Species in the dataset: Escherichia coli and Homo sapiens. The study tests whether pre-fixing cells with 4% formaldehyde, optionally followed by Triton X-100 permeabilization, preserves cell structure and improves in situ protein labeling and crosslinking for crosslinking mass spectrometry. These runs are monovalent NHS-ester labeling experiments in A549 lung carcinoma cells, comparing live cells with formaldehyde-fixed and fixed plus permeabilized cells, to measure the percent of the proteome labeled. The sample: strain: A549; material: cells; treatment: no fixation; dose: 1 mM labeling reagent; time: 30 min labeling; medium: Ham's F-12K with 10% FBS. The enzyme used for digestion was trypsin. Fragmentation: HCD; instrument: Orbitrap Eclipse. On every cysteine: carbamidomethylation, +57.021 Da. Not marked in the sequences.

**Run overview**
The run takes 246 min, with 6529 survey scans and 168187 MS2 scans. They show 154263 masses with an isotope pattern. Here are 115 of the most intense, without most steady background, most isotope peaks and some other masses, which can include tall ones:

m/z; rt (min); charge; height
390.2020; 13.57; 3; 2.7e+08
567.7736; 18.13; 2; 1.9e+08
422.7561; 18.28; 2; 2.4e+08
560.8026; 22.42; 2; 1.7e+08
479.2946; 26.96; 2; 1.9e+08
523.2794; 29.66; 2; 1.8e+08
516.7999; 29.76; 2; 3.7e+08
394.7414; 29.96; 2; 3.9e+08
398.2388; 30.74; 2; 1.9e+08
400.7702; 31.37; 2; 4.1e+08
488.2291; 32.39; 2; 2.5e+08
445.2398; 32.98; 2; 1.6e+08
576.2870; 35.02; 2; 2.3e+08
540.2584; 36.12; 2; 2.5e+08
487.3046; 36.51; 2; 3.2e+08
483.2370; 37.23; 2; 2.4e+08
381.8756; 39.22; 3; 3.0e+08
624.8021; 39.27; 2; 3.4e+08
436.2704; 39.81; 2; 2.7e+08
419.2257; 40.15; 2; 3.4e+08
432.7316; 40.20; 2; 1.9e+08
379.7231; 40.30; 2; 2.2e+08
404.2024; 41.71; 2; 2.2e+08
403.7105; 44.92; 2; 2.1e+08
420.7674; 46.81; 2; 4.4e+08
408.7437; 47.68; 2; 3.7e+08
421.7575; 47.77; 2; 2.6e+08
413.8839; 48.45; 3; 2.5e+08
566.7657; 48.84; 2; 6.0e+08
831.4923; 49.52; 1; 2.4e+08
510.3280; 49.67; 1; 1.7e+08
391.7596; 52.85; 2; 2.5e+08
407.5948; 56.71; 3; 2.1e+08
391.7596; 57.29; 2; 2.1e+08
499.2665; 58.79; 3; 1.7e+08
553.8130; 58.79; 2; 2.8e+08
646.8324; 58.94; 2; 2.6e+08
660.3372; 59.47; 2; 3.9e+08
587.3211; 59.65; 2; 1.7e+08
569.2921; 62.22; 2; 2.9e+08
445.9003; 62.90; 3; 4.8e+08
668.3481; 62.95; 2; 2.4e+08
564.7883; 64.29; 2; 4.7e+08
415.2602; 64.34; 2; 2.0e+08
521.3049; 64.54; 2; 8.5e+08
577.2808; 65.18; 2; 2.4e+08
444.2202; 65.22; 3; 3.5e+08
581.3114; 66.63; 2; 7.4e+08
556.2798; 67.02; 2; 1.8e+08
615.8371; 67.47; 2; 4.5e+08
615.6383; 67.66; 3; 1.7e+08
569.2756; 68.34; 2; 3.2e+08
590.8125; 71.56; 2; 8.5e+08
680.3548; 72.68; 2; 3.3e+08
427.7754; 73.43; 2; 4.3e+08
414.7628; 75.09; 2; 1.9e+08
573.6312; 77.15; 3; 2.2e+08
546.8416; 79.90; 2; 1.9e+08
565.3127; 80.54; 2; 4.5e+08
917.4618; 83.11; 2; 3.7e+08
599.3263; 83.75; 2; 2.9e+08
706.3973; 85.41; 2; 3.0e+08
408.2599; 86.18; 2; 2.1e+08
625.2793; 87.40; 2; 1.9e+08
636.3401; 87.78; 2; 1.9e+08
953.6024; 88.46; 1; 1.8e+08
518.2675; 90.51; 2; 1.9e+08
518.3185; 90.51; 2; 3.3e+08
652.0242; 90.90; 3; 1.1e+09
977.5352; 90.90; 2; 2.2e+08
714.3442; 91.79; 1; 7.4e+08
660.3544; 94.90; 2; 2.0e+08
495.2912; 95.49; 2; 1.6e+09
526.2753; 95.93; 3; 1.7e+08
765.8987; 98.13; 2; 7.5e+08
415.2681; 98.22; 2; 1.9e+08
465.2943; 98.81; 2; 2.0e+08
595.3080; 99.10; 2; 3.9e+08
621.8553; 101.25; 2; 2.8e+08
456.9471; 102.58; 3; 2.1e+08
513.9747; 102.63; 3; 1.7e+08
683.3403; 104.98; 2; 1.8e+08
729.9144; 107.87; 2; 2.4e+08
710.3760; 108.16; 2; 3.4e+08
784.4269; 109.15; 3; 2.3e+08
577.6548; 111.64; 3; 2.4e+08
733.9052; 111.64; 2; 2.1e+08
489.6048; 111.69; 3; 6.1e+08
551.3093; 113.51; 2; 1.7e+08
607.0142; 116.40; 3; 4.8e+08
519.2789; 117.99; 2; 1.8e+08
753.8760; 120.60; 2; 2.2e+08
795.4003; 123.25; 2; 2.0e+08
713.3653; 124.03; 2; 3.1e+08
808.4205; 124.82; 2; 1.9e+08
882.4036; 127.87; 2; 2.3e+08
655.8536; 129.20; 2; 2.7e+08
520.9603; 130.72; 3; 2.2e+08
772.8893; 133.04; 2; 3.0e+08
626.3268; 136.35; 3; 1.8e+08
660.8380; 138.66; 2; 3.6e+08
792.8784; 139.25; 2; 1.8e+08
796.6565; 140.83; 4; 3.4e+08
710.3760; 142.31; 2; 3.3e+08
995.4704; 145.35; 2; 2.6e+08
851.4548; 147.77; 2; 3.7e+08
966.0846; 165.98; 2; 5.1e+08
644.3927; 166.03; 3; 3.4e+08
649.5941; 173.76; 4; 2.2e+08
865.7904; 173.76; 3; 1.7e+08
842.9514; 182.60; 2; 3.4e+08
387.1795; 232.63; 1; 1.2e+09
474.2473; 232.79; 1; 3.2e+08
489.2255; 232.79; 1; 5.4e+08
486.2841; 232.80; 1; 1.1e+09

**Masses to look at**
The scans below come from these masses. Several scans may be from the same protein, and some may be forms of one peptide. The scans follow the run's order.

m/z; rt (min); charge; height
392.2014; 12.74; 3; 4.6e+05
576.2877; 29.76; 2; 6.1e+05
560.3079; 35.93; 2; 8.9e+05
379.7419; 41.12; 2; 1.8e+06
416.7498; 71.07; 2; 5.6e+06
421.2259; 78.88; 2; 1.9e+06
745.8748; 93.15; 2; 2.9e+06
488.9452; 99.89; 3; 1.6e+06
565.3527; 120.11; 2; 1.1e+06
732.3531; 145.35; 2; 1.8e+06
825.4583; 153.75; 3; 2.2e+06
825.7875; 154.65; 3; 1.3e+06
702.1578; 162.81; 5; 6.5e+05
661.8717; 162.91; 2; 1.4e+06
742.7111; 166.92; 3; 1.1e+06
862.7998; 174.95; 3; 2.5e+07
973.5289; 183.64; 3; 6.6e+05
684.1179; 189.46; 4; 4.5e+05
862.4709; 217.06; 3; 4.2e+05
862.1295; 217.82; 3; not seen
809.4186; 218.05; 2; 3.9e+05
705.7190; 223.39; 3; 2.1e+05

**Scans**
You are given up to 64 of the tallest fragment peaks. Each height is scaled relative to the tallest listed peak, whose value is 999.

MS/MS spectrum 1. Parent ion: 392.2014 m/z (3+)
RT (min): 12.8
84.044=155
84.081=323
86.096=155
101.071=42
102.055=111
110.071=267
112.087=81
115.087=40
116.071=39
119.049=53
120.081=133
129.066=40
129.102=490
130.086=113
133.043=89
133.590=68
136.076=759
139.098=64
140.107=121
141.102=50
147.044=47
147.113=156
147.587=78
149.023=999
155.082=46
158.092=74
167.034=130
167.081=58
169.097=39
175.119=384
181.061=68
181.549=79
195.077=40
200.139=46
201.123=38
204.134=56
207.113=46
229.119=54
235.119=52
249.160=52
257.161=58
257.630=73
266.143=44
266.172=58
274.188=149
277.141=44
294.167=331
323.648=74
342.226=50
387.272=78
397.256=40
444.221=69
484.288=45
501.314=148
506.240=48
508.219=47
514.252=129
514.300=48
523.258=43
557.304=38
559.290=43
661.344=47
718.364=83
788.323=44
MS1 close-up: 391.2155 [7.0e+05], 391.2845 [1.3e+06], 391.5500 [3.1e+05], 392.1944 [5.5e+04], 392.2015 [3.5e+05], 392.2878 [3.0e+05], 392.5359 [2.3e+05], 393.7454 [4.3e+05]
Candidate peptides:
- RHYGCNIVR, 99%
Matched peaks: 175.12 y1, 274.19 y2, 387.27 y3, 501.31 y4, 661.34 y5, 718.36 y6, 294.17 b2, 147.59 b2++, 229.12 b3++, 514.25 b4, 257.63 b4++, 788.32 b6, 158.09 y1-NH3, 257.16 y2-NH3, 484.29 y4-NH3, 277.14 b2-NH3, 266.17 a2, 86.10 L/I immonium, 110.07 H immonium, 112.09 R-NH3 immonium, 133.04 C(cam) immonium, 136.08 Y immonium

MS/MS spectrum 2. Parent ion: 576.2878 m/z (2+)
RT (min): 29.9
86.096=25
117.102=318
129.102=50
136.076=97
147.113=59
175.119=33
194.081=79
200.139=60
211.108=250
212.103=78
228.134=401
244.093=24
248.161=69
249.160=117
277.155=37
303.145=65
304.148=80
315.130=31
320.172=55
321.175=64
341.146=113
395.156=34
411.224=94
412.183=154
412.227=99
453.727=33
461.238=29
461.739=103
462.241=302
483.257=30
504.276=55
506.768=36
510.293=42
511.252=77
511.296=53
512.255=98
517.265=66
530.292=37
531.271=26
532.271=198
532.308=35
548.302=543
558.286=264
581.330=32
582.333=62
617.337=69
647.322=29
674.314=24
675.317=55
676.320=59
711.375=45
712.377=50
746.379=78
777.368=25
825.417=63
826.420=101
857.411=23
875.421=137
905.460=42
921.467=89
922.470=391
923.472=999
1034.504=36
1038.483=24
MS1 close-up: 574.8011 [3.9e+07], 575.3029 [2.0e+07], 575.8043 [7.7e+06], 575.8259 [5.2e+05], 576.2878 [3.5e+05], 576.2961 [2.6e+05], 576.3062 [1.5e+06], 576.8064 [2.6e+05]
Candidate peptides:
- LYEEGSNK[+56.0262]R, 40%
Matched peaks: 175.12 y1, 617.34 y5, 746.38 y6, 875.42 y7, 1038.48 y8, 277.16 b2, 857.41 y7-H2O, 249.16 a2, 86.10 L/I immonium, 136.08 Y immonium

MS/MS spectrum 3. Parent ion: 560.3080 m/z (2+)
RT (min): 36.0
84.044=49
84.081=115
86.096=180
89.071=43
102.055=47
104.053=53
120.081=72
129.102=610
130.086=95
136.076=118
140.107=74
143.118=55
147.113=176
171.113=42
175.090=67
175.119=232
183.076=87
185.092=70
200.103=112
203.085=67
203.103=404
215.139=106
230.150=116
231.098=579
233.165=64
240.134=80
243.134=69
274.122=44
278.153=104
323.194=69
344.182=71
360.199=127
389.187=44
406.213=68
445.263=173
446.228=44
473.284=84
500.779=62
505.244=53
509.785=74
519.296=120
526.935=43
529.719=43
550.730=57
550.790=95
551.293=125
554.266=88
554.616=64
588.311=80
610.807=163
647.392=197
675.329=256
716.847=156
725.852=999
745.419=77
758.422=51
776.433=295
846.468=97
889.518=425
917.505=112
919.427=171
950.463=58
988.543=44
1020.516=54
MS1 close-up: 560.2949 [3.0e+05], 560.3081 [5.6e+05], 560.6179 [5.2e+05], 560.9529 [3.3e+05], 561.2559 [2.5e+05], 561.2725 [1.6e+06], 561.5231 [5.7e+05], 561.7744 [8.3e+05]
Candidate peptides:
- TEIEKLQMK, 99%
Matched peaks: 147.11 y1, 278.15 y2, 406.21 y3, 519.30 y4, 647.39 y5, 776.43 y6, 889.52 y7, 445.26 y7++, 509.79 y8++, 231.10 b2, 344.18 b3, 129.10 y1-H2O, 130.09 y1-NH3, 389.19 y3-NH3, 758.42 y6-H2O, 500.78 y8-H2O++, 203.10 a2, 84.04 E-H2O immonium, 84.08 K-NH3 immonium, 86.10 L/I immonium, 102.06 E immonium, 104.05 M immonium

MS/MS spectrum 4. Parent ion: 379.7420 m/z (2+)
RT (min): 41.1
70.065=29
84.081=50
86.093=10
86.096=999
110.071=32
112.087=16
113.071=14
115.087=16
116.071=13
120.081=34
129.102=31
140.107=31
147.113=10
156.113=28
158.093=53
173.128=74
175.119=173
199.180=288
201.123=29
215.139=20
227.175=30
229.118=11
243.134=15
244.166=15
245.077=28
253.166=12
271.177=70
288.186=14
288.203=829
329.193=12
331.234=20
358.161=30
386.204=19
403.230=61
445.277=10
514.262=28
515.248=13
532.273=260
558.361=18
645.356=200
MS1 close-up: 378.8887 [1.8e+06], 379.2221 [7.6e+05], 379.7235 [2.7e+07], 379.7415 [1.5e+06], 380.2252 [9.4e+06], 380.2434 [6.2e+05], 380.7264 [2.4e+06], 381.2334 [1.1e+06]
Candidate peptides:
- SLLNALK, 55%
Matched peaks: 147.11 y1, 331.23 y3, 445.28 y4, 558.36 y5, 201.12 b2, 129.10 y1-H2O, 173.13 a2, 84.08 K-NH3 immonium, 86.10 L/I immonium

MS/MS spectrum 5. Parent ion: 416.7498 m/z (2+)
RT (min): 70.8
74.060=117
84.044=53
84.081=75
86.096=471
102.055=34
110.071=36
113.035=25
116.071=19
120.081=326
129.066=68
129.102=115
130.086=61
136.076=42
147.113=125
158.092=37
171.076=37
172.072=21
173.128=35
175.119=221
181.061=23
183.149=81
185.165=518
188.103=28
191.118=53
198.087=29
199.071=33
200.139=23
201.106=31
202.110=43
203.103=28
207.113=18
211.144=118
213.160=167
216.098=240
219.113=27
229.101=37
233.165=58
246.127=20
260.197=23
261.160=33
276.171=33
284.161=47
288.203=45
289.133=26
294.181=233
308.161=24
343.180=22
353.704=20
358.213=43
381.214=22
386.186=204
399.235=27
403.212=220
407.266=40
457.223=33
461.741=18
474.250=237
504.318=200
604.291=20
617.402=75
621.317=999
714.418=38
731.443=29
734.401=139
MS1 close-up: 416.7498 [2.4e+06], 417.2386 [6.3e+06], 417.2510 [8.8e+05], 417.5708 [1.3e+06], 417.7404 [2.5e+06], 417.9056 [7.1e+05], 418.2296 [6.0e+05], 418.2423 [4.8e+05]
Candidate peptides:
- TNLPIFK, 99%
Matched peaks: 147.11 y1, 294.18 y2, 407.27 y3, 504.32 y4, 617.40 y5, 731.44 y6, 216.10 b2, 129.10 y1-H2O, 130.09 y1-NH3, 276.17 y2-H2O, 714.42 y6-NH3, 198.09 b2-H2O, 199.07 b2-NH3, 74.06 a1, 188.10 a2, 358.21 internal-PIF, 84.08 K-NH3 immonium, 86.10 L/I immonium, 120.08 F immonium

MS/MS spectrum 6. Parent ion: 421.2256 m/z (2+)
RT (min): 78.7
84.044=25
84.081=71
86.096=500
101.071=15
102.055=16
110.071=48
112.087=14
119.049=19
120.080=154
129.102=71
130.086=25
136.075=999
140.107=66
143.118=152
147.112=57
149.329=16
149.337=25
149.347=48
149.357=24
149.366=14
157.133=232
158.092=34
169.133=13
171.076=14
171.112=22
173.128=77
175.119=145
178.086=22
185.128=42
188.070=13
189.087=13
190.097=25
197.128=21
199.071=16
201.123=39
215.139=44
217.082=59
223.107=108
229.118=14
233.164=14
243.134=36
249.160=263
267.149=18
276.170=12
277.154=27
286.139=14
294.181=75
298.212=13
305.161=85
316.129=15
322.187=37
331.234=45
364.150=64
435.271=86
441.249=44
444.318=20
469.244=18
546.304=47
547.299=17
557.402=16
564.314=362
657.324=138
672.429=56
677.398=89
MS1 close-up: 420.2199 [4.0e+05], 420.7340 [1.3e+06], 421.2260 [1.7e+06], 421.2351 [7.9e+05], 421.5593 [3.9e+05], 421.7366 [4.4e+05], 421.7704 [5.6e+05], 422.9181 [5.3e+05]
Candidate peptides:
- ALSEFFK, 95%
Matched peaks: 147.11 y1, 294.18 y2, 441.25 y3, 657.32 y5, 185.13 b2, 129.10 y1-H2O, 130.09 y1-NH3, 276.17 y2-H2O, 277.15 y2-NH3, 157.13 a2, 364.15 internal-SEF, 84.04 E-H2O immonium, 84.08 K-NH3 immonium, 86.10 L/I immonium, 102.06 E immonium, 120.08 F immonium

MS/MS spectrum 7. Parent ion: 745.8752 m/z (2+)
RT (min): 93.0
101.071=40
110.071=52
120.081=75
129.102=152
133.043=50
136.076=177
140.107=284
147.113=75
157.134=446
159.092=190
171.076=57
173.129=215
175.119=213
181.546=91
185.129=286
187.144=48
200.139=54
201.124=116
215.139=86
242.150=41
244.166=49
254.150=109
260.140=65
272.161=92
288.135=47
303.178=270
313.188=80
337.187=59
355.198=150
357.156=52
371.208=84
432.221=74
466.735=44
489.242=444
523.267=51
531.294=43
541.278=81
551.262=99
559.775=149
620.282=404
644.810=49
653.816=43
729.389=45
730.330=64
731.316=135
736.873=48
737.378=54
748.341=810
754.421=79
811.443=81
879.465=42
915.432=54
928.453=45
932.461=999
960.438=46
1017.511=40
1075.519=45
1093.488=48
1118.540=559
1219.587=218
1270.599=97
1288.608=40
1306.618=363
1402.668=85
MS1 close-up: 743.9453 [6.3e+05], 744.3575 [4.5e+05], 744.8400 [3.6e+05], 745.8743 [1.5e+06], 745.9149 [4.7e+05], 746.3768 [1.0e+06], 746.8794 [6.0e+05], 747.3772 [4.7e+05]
Candidate peptides:
- ALSTWK[+56.0262]QMGEQR, 90%
Matched peaks: 175.12 y1, 303.18 y2, 432.22 y3, 489.24 y4, 620.28 y5, 748.34 y6, 932.46 y7, 466.74 y7++, 1118.54 y8, 559.78 y8++, 1219.59 y9, 1306.62 y10, 653.82 y10++, 185.13 b2, 272.16 b3, 730.33 y6-H2O, 731.32 y6-NH3, 915.43 y7-NH3, 551.26 y8-NH3++, 1288.61 y10-H2O, 644.81 y10-H2O++, 1402.67 y11-NH3, 254.15 b3-H2O, 355.20 b4-H2O, 541.28 b5-H2O, 157.13 a2, 244.17 a3, 736.87 p-H2O++, 173.13 internal-LS-CO, 201.12 internal-LS, 260.14 internal-TW-CO, 288.14 internal-TW, 313.19 internal-K[+56.0262]Q, 371.21 internal-WK[+56.0262], 101.07 Q immonium, 159.09 W immonium, 737.38 p-H2O++ iso1

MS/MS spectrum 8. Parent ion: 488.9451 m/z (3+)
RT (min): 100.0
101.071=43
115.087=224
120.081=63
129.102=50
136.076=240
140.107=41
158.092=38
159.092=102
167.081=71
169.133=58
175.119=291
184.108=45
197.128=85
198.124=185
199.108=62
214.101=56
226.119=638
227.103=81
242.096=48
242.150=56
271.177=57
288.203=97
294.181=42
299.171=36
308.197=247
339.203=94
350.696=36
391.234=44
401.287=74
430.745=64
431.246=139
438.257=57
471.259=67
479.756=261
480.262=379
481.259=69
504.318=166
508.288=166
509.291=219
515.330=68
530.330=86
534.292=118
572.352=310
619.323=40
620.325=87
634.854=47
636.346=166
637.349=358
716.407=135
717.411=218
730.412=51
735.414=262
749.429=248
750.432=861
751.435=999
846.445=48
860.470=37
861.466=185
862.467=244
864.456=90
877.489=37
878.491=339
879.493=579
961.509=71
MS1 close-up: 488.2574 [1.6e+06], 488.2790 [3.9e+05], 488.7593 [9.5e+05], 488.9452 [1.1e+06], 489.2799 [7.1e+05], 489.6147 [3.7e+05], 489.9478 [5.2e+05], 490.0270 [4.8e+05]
Candidate peptides:
- PVPPLPEYGGK[+56.0262]VR, 90%
Matched peaks: 175.12 y1, 515.33 y4, 572.35 y5, 735.41 y6, 864.46 y7, 961.51 y8, 481.26 y8++, 634.85 y11++, 197.13 b2, 294.18 b3, 391.23 b4, 504.32 b5, 730.41 b7, 158.09 y1-NH3, 846.45 y7-H2O, 637.35 b12-NH3++, 169.13 a2, 299.17 internal-GGK[+56.0262], 308.20 internal-PPL, 534.29 internal-PPLPE, 136.08 Y immonium

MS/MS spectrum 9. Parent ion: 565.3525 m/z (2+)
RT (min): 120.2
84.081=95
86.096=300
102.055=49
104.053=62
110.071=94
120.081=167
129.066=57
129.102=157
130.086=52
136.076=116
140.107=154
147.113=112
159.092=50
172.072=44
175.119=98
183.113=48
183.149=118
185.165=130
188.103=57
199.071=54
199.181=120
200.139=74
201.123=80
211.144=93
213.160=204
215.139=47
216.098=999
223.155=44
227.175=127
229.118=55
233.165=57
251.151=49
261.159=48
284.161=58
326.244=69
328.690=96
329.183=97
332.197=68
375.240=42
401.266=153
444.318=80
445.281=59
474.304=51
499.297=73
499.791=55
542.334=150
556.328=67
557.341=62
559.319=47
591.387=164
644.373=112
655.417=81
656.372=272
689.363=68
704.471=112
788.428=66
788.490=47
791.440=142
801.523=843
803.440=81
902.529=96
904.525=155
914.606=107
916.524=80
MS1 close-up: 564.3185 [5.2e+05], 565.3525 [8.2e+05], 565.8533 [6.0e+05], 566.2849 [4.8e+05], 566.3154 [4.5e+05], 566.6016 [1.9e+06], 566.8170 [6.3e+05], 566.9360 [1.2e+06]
Compared with scan 5, the neutral mass is about 297.21 Da heavier. Recurring here: that scan's b2 and y1. Shifted by that mass: scan 5's y2 to 591.39 (y4 here), y3 to 704.47 (y5 here), y4 to 801.52 (y6 here), y5 to 914.61 (y7 here).
Candidate peptides:
- TNLPIFK[+56.0262]LK, 90%
Matched peaks: 147.11 y1, 444.32 y3, 591.39 y4, 704.47 y5, 801.52 y6, 401.27 y6++, 914.61 y7, 216.10 b2, 329.18 b3, 129.10 y1-H2O, 130.09 y1-NH3, 199.07 b2-NH3, 188.10 a2, 183.15 internal-LP-CO, 211.14 internal-LP, 233.17 internal-IF-CO, 261.16 internal-IF, 332.20 internal-FK[+56.0262], 445.28 internal-IFK[+56.0262], 542.33 internal-PIFK[+56.0262], 655.42 internal-PIFK[+56.0262]L, 84.08 K-NH3 immonium, 86.10 L/I immonium, 120.08 F immonium

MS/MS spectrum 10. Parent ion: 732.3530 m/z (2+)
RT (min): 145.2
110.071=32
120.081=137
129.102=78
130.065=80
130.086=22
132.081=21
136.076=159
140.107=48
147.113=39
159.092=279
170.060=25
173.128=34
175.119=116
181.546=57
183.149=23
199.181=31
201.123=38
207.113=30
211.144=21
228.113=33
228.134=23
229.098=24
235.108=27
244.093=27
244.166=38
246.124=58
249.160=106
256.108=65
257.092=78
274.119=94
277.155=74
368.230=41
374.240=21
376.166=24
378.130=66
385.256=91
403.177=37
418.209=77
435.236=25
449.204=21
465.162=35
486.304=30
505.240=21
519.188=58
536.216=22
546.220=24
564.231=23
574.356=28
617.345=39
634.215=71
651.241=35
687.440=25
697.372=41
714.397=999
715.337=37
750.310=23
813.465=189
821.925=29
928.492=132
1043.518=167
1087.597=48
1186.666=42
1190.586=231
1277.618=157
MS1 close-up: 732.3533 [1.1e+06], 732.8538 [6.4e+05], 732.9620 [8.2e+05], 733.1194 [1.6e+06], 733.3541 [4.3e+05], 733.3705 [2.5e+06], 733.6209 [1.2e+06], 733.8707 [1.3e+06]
Candidate peptides:
- WSFDDVPMTPLR, 99%
Matched peaks: 175.12 y1, 385.26 y3, 486.30 y4, 617.35 y5, 714.40 y6, 813.47 y7, 928.49 y8, 1043.52 y9, 1190.59 y10, 1277.62 y11, 274.12 b2, 536.22 b4, 651.24 b5, 750.31 b6, 368.23 y3-NH3, 697.37 y6-NH3, 256.11 b2-H2O, 403.18 b3-H2O, 246.12 a2, 183.15 internal-PL-CO, 207.11 internal-SF-CO, 211.14 internal-PL, 229.10 internal-PM, 235.11 internal-SF, 378.13 internal-FDD, 465.16 internal-SFDD, 120.08 F immonium, 159.09 W immonium

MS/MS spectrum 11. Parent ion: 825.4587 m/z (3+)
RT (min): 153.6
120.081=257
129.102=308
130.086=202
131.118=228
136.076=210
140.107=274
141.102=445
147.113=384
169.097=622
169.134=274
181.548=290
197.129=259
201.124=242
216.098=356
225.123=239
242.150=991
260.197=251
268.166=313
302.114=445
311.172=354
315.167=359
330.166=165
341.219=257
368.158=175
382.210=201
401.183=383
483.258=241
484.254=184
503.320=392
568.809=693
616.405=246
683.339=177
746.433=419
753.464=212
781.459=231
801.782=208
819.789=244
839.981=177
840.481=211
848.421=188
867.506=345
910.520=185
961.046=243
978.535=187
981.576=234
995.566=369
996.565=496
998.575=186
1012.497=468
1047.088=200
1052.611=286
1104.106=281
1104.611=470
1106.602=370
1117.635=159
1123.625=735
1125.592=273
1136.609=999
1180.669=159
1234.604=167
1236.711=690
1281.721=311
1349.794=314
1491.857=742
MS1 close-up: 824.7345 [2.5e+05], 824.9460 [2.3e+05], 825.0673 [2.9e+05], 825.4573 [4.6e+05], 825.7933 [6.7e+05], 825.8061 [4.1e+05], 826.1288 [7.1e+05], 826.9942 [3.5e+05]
Candidate peptides:
- APVNTAELTDLLIQQNHIGSVIK, 99%
Matched peaks: 147.11 y1, 260.20 y2, 503.32 y5, 616.41 y6, 753.46 y7, 867.51 y8, 995.57 y9, 1123.63 y10, 1236.71 y11, 1349.79 y12, 839.98 y15++, 961.05 y17++, 996.57 y18++, 1047.09 y19++, 1104.11 y20++, 801.78 y22+++, 169.10 b2, 268.17 b3, 382.21 b4, 483.26 b5, 683.34 b7, 1012.50 b10, 1125.59 b11, 129.10 y1-H2O, 130.09 y1-NH3, 978.54 y9-NH3, 1106.60 y10-NH3, 141.10 a2, 819.79 p-NH3+++, 169.13 internal-PV-CO, 197.13 internal-PV, 216.10 internal-NT, 242.15 internal-IQ, 311.17 internal-PVN, 315.17 internal-VNT, 330.17 internal-LTD, 484.25 internal-IQQN, 840.48 y15++ iso1, 1104.61 y20++ iso1

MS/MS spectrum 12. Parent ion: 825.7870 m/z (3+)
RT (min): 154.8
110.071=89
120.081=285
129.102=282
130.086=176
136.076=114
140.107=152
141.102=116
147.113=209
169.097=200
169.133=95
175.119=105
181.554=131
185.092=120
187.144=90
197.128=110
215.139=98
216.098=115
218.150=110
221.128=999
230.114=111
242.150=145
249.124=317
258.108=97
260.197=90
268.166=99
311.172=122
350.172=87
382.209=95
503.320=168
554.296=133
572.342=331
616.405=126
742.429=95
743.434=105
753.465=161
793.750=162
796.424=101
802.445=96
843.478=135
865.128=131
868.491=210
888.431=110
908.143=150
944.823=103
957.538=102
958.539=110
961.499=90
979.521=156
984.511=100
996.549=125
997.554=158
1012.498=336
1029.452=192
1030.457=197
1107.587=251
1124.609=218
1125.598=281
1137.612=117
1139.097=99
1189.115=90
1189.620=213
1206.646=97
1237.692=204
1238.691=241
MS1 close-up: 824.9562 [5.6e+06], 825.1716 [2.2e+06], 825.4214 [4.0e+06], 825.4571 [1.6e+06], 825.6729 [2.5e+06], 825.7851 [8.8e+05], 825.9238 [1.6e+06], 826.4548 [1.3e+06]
Relative to scan 11, this peptide measures about 0.98 Da heavier. Recurring here: scan 11's b3, b4, b10, y1, y2, y5, y6 and y7. Moved by the same mass: that scan's y8 to 868.49, y9 to 996.55, y10 to 1124.61, y11 to 1237.69.
Candidate peptides:
- APVNTAELTDLLIQQN[+0.9840]HIGSVIK, 98%
Matched peaks: 147.11 y1, 260.20 y2, 503.32 y5, 616.41 y6, 753.47 y7, 868.49 y8, 996.55 y9, 1124.61 y10, 1237.69 y11, 169.10 b2, 268.17 b3, 382.21 b4, 554.30 b6, 796.42 b8, 1012.50 b10, 129.10 y1-H2O, 130.09 y1-NH3, 215.14 y4-NH3++, 979.52 y9-NH3, 141.10 a2, 311.17 internal-PVN, 110.07 H immonium, 1238.69 y11 iso1

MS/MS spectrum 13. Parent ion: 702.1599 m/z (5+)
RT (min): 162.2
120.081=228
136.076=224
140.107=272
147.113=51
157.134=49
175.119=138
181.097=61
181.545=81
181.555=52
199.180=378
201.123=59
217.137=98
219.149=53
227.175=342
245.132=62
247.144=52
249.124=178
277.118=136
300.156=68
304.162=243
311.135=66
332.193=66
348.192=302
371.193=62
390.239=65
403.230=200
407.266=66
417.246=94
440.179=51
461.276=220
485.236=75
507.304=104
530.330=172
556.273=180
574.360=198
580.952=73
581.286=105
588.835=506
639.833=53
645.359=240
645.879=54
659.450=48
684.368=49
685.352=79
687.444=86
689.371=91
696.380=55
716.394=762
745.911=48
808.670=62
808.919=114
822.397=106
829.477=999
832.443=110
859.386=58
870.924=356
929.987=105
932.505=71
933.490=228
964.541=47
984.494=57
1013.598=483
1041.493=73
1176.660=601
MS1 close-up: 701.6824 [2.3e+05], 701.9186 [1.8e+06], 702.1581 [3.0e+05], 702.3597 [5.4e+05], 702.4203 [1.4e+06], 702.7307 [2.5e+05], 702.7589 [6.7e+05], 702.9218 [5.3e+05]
Candidate peptides:
- FEVGDIMLIRDHINLPGFSGQNPLRGPNDER, 60%
Matched peaks: 175.12 y1, 304.16 y2, 822.40 y15++, 870.92 y16++, 580.95 y16+++, 984.49 y18++, 277.12 b2, 249.12 a2, 348.19 a3, 120.08 F immonium, 581.29 y16+++ iso1

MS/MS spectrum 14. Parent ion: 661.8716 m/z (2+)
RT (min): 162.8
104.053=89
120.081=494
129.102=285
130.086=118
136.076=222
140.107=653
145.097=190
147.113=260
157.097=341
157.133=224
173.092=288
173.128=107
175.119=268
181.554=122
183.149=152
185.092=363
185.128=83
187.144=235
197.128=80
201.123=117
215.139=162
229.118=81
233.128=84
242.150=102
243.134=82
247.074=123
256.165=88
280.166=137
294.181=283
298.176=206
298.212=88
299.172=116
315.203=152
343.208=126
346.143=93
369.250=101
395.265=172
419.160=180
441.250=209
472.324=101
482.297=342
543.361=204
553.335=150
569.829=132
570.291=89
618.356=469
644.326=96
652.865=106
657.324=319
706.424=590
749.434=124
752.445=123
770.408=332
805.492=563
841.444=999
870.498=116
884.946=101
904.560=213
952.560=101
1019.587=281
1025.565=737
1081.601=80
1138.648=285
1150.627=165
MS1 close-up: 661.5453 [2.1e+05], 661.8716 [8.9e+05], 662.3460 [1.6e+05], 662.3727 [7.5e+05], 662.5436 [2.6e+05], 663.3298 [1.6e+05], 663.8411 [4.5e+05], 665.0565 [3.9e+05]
Relative to scan 6, the neutral mass is about 481.29 Da heavier. The peaks in common include scan 6's y1, y2, y3 and y5.
Candidate peptides:
- SPLK[+56.0262]ALSEFFK, 90%
Matched peaks: 147.11 y1, 294.18 y2, 441.25 y3, 570.29 y4, 657.32 y5, 770.41 y6, 841.44 y7, 1025.57 y8, 1138.65 y9, 569.83 y9++, 618.36 y10++, 185.09 b2, 298.18 b3, 482.30 b4, 553.34 b5, 129.10 y1-H2O, 130.09 y1-NH3, 280.17 b3-H2O, 157.10 a2, 652.87 p-H2O++, 157.13 internal-AL-CO, 173.13 internal-LS-CO, 185.13 internal-AL, 201.12 internal-LS, 256.17 internal-K[+56.0262]A, 298.21 internal-LK[+56.0262], 369.25 internal-LK[+56.0262]A, 395.27 internal-PLK[+56.0262], 120.08 F immonium

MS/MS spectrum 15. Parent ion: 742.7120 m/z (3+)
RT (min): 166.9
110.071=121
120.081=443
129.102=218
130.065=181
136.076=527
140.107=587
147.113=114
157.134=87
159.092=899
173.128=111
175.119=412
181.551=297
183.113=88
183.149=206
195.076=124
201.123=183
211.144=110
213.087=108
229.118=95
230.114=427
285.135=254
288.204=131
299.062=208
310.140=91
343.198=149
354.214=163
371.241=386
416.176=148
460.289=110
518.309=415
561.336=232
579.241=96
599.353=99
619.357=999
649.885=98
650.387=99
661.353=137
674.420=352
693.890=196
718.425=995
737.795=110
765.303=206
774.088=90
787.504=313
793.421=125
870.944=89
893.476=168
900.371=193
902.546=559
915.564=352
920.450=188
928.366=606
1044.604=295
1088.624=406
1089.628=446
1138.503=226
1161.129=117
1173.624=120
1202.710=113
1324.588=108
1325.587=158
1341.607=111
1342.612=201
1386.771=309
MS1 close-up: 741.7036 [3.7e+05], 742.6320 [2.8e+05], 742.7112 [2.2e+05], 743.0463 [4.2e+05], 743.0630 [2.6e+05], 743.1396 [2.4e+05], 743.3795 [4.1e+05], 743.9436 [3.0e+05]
Candidate peptides:
- FHMYEGYPLWK[+56.0262]VTFPVR, 90%
Matched peaks: 175.12 y1, 371.24 y3, 518.31 y4, 619.36 y5, 718.43 y6, 902.55 y7, 1088.62 y8, 649.89 y10++, 285.14 b2, 416.18 b3, 579.24 b4, 765.30 b6, 928.37 b7, 1138.50 b9, 1324.59 b10, 354.21 y3-NH3, 900.37 a7, 173.13 internal-VT-CO, 183.11 internal-VT-H2O, 183.15 internal-PL-CO, 201.12 internal-VT, 211.14 internal-PL, 110.07 H immonium, 120.08 F immonium, 136.08 Y immonium, 159.09 W immonium, 650.39 y10++ iso1, 1089.63 y8 iso1, 1325.59 b10 iso1

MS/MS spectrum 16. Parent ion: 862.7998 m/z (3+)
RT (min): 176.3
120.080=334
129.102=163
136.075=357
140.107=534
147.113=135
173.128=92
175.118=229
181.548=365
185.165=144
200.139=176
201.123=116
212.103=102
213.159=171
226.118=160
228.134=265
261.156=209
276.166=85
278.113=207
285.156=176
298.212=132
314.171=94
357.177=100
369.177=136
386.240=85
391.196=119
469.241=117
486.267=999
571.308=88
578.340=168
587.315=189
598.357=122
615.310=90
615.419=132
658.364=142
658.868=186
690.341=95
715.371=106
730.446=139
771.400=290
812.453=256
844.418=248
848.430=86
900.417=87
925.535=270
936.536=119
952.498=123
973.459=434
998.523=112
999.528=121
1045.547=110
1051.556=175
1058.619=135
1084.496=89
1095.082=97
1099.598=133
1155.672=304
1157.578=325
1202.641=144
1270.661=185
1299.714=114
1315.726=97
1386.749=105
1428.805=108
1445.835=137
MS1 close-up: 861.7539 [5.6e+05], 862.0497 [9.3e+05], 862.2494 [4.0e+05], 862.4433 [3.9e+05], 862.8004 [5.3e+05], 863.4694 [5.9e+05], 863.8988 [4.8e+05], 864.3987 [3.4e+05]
Candidate peptides:
- NLGIVSVTSTDISSLYAK[+56.0262]AQHVAR, 35%
Matched peaks: 175.12 y1, 936.54 y8, 1099.60 y9, 1299.71 y11, 1386.75 y12, 952.50 y17++, 1045.55 y19++, 1095.08 y20++, 228.13 b2, 285.16 b3, 1270.66 b13-NH3, 200.14 a2, 136.08 Y immonium

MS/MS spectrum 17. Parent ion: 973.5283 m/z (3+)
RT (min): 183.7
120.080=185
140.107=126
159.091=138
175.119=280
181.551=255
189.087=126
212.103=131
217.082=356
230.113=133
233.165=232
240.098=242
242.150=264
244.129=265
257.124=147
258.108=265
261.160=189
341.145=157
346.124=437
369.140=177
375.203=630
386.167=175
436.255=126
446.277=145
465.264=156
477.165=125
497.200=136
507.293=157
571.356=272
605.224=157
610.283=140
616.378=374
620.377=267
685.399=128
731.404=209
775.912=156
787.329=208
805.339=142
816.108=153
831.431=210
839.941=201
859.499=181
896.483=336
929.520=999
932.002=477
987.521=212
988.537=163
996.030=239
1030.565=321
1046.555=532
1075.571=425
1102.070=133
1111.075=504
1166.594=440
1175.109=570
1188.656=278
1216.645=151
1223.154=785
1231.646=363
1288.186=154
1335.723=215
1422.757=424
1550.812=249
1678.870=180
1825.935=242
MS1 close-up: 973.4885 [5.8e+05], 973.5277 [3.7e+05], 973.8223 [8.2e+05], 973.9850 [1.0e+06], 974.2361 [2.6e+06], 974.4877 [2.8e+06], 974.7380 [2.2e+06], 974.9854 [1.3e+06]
Candidate peptides: unidentified

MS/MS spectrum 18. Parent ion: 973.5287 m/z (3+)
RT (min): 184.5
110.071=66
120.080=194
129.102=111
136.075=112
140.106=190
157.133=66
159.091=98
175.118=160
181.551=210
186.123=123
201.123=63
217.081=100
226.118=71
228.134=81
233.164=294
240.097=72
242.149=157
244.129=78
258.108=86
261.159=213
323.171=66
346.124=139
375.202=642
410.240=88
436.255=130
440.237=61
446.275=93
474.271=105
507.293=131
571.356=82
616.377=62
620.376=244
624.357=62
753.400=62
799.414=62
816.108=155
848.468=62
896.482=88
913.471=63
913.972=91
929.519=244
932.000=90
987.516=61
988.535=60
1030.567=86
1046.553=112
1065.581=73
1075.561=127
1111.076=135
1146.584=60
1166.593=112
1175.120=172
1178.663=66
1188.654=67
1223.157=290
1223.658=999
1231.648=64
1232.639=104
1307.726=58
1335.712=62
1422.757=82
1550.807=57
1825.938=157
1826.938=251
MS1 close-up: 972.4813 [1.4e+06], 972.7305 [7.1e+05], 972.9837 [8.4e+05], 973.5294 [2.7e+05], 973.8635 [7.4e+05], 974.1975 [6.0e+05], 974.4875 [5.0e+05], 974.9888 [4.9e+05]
Candidate peptides:
- FINVPPQIALPMYQQLQK[+56.0262]ELAGAHR, 35%
Matched peaks: 175.12 y1, 440.24 y4, 624.36 y6, 753.40 y7, 1065.58 y9, 1178.66 y10, 1825.94 y15, 913.47 y15++, 1223.16 y21++, 261.16 b2, 375.20 b3, 474.27 b4, 233.16 a2, 446.28 a4, 242.15 internal-LAG, 323.17 internal-PPQ, 410.24 internal-PQIA, 436.26 internal-PPQI, 507.29 internal-PPQIA, 620.38 internal-PPQIAL, 110.07 H immonium, 120.08 F immonium, 136.08 Y immonium, 913.97 y15++ iso1, 1826.94 y15 iso1

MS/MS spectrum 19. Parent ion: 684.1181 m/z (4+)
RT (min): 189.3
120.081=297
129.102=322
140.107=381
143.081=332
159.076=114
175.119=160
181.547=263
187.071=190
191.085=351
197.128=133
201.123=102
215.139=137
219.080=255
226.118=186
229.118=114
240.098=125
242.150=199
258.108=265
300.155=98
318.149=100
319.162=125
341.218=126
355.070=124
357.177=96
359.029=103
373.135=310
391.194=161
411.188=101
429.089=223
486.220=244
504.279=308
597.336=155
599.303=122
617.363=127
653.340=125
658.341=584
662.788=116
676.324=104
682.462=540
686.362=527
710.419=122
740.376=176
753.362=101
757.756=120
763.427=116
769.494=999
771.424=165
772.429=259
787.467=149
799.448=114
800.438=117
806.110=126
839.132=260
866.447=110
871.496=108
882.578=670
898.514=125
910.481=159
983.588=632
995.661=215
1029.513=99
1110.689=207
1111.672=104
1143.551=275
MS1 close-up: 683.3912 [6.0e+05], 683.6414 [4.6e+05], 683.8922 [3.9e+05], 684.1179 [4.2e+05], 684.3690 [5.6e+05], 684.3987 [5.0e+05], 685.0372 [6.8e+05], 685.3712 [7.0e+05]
Candidate peptides:
- SMVEQLDKFLNDTTKPVGLLLSER, 90%
Matched peaks: 175.12 y1, 391.19 y3, 504.28 y4, 617.36 y5, 787.47 y7, 983.59 y9, 806.11 y21+++, 839.13 y22+++, 219.08 b2, 318.15 b3, 191.09 a2, 357.18 internal-VEQ, 120.08 F immonium
Looks chimeric with: DAADLLSPLALLR [z=2] - 187.07 b2, 258.11 b3, 373.14 b4, 486.22 b5, 599.30 b6, 682.46 y6, 769.49 y7, 882.58 y8, 995.66 y9, 1110.69 y10

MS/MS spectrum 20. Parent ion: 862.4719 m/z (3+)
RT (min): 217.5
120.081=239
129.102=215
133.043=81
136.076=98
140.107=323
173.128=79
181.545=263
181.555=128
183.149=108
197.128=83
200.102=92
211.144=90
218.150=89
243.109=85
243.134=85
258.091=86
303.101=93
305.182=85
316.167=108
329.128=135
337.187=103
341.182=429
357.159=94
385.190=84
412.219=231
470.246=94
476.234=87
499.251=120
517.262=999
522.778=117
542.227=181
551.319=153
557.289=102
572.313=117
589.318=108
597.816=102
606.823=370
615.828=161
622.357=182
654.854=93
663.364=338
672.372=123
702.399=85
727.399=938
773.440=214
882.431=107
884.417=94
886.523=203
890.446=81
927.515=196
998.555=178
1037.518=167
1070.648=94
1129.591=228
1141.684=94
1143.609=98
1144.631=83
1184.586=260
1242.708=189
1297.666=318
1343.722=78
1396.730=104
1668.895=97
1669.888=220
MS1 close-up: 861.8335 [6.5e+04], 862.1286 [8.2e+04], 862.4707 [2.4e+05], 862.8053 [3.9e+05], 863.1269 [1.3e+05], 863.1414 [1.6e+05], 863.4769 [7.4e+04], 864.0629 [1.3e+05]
Candidate peptides:
- QAAQKLEQFVSILMASIPLPDKAS, 90%
Matched peaks: 305.18 y3, 517.26 y5, 727.40 y7, 927.52 y9, 998.56 y10, 1129.59 y11, 200.10 b2, 522.78 b9++, 1143.61 b10, 572.31 b10++, 615.83 b11++, 1343.72 b12, 672.37 b12++, 499.25 y5-H2O, 606.82 b11-H2O++, 663.36 b12-H2O++, 183.15 internal-IP-CO, 211.14 internal-IP, 243.13 internal-LE, 316.17 internal-LMA, 341.18 internal-PDK, 412.22 internal-PDKA, 551.32 internal-PLPDK, 622.36 internal-PLPDKA, 120.08 F immonium

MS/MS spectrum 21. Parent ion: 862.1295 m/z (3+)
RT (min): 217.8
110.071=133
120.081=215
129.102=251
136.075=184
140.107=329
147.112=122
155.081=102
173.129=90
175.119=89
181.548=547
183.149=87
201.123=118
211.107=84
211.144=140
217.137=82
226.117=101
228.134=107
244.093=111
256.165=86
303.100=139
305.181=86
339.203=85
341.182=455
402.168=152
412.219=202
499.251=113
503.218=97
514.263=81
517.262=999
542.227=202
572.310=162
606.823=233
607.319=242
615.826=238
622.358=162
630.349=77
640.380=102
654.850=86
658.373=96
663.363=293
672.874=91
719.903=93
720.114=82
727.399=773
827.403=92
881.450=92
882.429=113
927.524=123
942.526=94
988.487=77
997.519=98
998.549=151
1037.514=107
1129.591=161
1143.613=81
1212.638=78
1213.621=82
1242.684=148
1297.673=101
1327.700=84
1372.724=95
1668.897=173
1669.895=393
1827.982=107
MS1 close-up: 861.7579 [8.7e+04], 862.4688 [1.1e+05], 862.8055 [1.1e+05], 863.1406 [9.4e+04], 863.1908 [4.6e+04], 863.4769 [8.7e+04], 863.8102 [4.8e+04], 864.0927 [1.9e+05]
Relative to scan 20, the neutral mass is about 1.03 Da lighter. Recurring here: scan 20's y3, y5, y7, y9 and y10.
Candidate peptides:
- [-17.0265]-QAAQKLEQFVSILM[+15.9949]ASIPLPDKAS, 90%
Matched peaks: 305.18 y3, 517.26 y5, 630.35 y6, 727.40 y7, 927.52 y9, 998.55 y10, 514.26 b9++, 1213.62 b11, 607.32 b11++, 499.25 y5-H2O, 654.85 b12-H2O++, 155.08 a2, 226.12 a3, 341.18 internal-PDK, 412.22 internal-PDKA, 622.36 internal-PLPDKA, 120.08 F immonium

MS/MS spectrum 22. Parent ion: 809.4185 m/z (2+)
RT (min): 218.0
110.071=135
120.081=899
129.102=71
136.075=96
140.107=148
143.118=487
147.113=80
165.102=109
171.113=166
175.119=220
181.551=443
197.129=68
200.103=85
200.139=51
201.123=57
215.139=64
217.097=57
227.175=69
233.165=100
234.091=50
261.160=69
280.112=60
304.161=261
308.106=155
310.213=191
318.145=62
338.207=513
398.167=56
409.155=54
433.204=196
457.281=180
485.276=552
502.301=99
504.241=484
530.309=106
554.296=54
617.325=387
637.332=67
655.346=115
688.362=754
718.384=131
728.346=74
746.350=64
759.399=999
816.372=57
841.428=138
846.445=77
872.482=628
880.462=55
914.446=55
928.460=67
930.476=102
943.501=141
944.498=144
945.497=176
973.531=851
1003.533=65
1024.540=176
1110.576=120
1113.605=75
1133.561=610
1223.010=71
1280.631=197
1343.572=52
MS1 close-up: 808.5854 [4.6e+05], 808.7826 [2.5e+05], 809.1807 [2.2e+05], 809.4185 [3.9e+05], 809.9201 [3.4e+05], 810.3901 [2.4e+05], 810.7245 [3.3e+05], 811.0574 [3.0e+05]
Candidate peptides:
- [-17.0265]-QLIFCTLAALAEER, 99%
Matched peaks: 175.12 y1, 304.16 y2, 433.20 y3, 504.24 y4, 617.33 y5, 688.36 y6, 759.40 y7, 872.48 y8, 973.53 y9, 1133.56 y10, 1280.63 y11, 338.21 b3, 485.28 b4, 746.35 b6, 930.48 b8, 728.35 b6-H2O, 841.43 b7-H2O, 197.13 a2, 310.21 a3, 457.28 a4, 215.14 internal-TL, 227.18 internal-LI, 233.17 internal-IF-CO, 261.16 internal-IF, 280.11 internal-FC-CO, 308.11 internal-FC, 409.16 internal-FCT, 120.08 F immonium

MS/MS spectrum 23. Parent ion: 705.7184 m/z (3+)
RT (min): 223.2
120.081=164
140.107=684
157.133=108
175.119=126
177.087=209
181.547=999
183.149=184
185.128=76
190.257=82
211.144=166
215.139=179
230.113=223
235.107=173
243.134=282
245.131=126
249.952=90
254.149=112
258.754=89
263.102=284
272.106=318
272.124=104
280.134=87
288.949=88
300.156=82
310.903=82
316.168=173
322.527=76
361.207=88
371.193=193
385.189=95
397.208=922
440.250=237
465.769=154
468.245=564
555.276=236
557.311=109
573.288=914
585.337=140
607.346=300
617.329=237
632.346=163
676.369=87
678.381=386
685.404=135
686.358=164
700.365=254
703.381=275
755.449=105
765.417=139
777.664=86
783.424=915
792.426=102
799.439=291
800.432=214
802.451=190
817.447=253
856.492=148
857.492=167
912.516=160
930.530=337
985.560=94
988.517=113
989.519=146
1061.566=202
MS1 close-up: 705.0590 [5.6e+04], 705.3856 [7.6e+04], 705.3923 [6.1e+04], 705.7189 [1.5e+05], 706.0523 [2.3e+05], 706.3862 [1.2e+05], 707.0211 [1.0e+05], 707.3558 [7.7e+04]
Candidate peptides:
- LEQFVSILMASIPLPDK[+56.0262]AS, 90%
Matched peaks: 177.09 y2, 361.21 y3, 573.29 y5, 783.42 y7, 799.44 y15++, 243.13 b2, 371.19 b3, 617.33 b5, 817.45 b7, 930.53 b8, 1061.57 b9, 555.28 y5-H2O, 765.42 y7-H2O, 440.25 y8-NH3++, 686.36 b6-H2O, 912.52 b8-H2O, 215.14 a2, 316.17 internal-LMA, 397.21 internal-PDK[+56.0262], 468.25 internal-PDK[+56.0262]A, 607.35 internal-PLPDK[+56.0262], 678.38 internal-PLPDK[+56.0262]A, 120.08 F immonium

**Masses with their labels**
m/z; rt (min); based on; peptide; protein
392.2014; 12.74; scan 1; RHYGCNIVR; TRMT1L
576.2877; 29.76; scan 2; LYEEGSNK[+56.0262]R (only a guess); PSMA3, if the peptide is right
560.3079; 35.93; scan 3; TEIEKLQMK; PSMA3
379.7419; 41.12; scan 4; SLLNALK (uncertain); -
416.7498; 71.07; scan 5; TNLPIFK; SNX3 (or a close relative)
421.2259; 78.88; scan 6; ALSEFFK; FLNB
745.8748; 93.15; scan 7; ALSTWK[+56.0262]QMGEQR; PNP
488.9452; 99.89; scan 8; PVPPLPEYGGK[+56.0262]VR; ATP5PB
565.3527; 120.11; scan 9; TNLPIFK[+56.0262]LK; SNX3 (or a close relative)
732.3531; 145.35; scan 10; WSFDDVPMTPLR; BCCIP
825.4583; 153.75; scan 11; APVNTAELTDLLIQQNHIGSVIK; BCCIP
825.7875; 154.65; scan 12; APVNTAELTDLLIQQN[+0.9840]HIGSVIK; BCCIP
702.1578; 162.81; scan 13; FEVGDIMLIRDHINLPGFSGQNPLRGPNDER (uncertain); PNP, if the peptide is right
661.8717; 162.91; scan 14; SPLK[+56.0262]ALSEFFK; FLNB
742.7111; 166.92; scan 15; FHMYEGYPLWK[+56.0262]VTFPVR; PNP
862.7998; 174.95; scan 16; NLGIVSVTSTDISSLYAK[+56.0262]AQHVAR (only a guess); TRMT1L, if the peptide is right
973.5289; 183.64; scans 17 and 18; FINVPPQIALPMYQQLQK[+56.0262]ELAGAHR (only a guess); BCCIP, if the peptide is right
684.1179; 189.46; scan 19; SMVEQLDKFLNDTTKPVGLLLSER; BCCIP
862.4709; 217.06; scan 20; QAAQKLEQFVSILMASIPLPDKAS; PNP
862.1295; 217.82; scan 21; [-17.0265]-QAAQKLEQFVSILM[+15.9949]ASIPLPDKAS; PNP
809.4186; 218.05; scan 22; [-17.0265]-QLIFCTLAALAEER; TRMT1L
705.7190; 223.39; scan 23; LEQFVSILMASIPLPDK[+56.0262]AS; PNP

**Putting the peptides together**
- Scans 1 and 22: 2 peptides of tRNA (guanine(27)-N(2))-dimethyltransferase (TRMT1L, Q7Z2T5). These scans cover residues 261-274 and 415-423 of its 733 residues. Scan 16 may belong here too.
- Scans 5 and 9: 2 peptides of Sorting nexin-3 (SNX3, O60493). These scans cover residues 55-63 of its 162 residues. Each could also come from a close relative.
- Scans 6 and 14: 2 peptides of Isoform 8 of Filamin-B (FLNB, O75369-8). These scans cover residues 1474-1484 of its 2633 residues.
- Scans 7, 15, 20, 21 and 23: 4 peptides of Purine nucleoside phosphorylase (PNP, P00491). These scans cover residues 85-101, 174-185 and 266-289 of its 289 residues. Scan 13 may belong here too.
- Scans 10, 11, 12 and 19: 3 peptides of BRCA2 and CDKN1A-interacting protein (BCCIP, Q9P287). These scans cover residues 85-107, 160-183 and 280-291 of its 314 residues. Scan 18 may belong here too.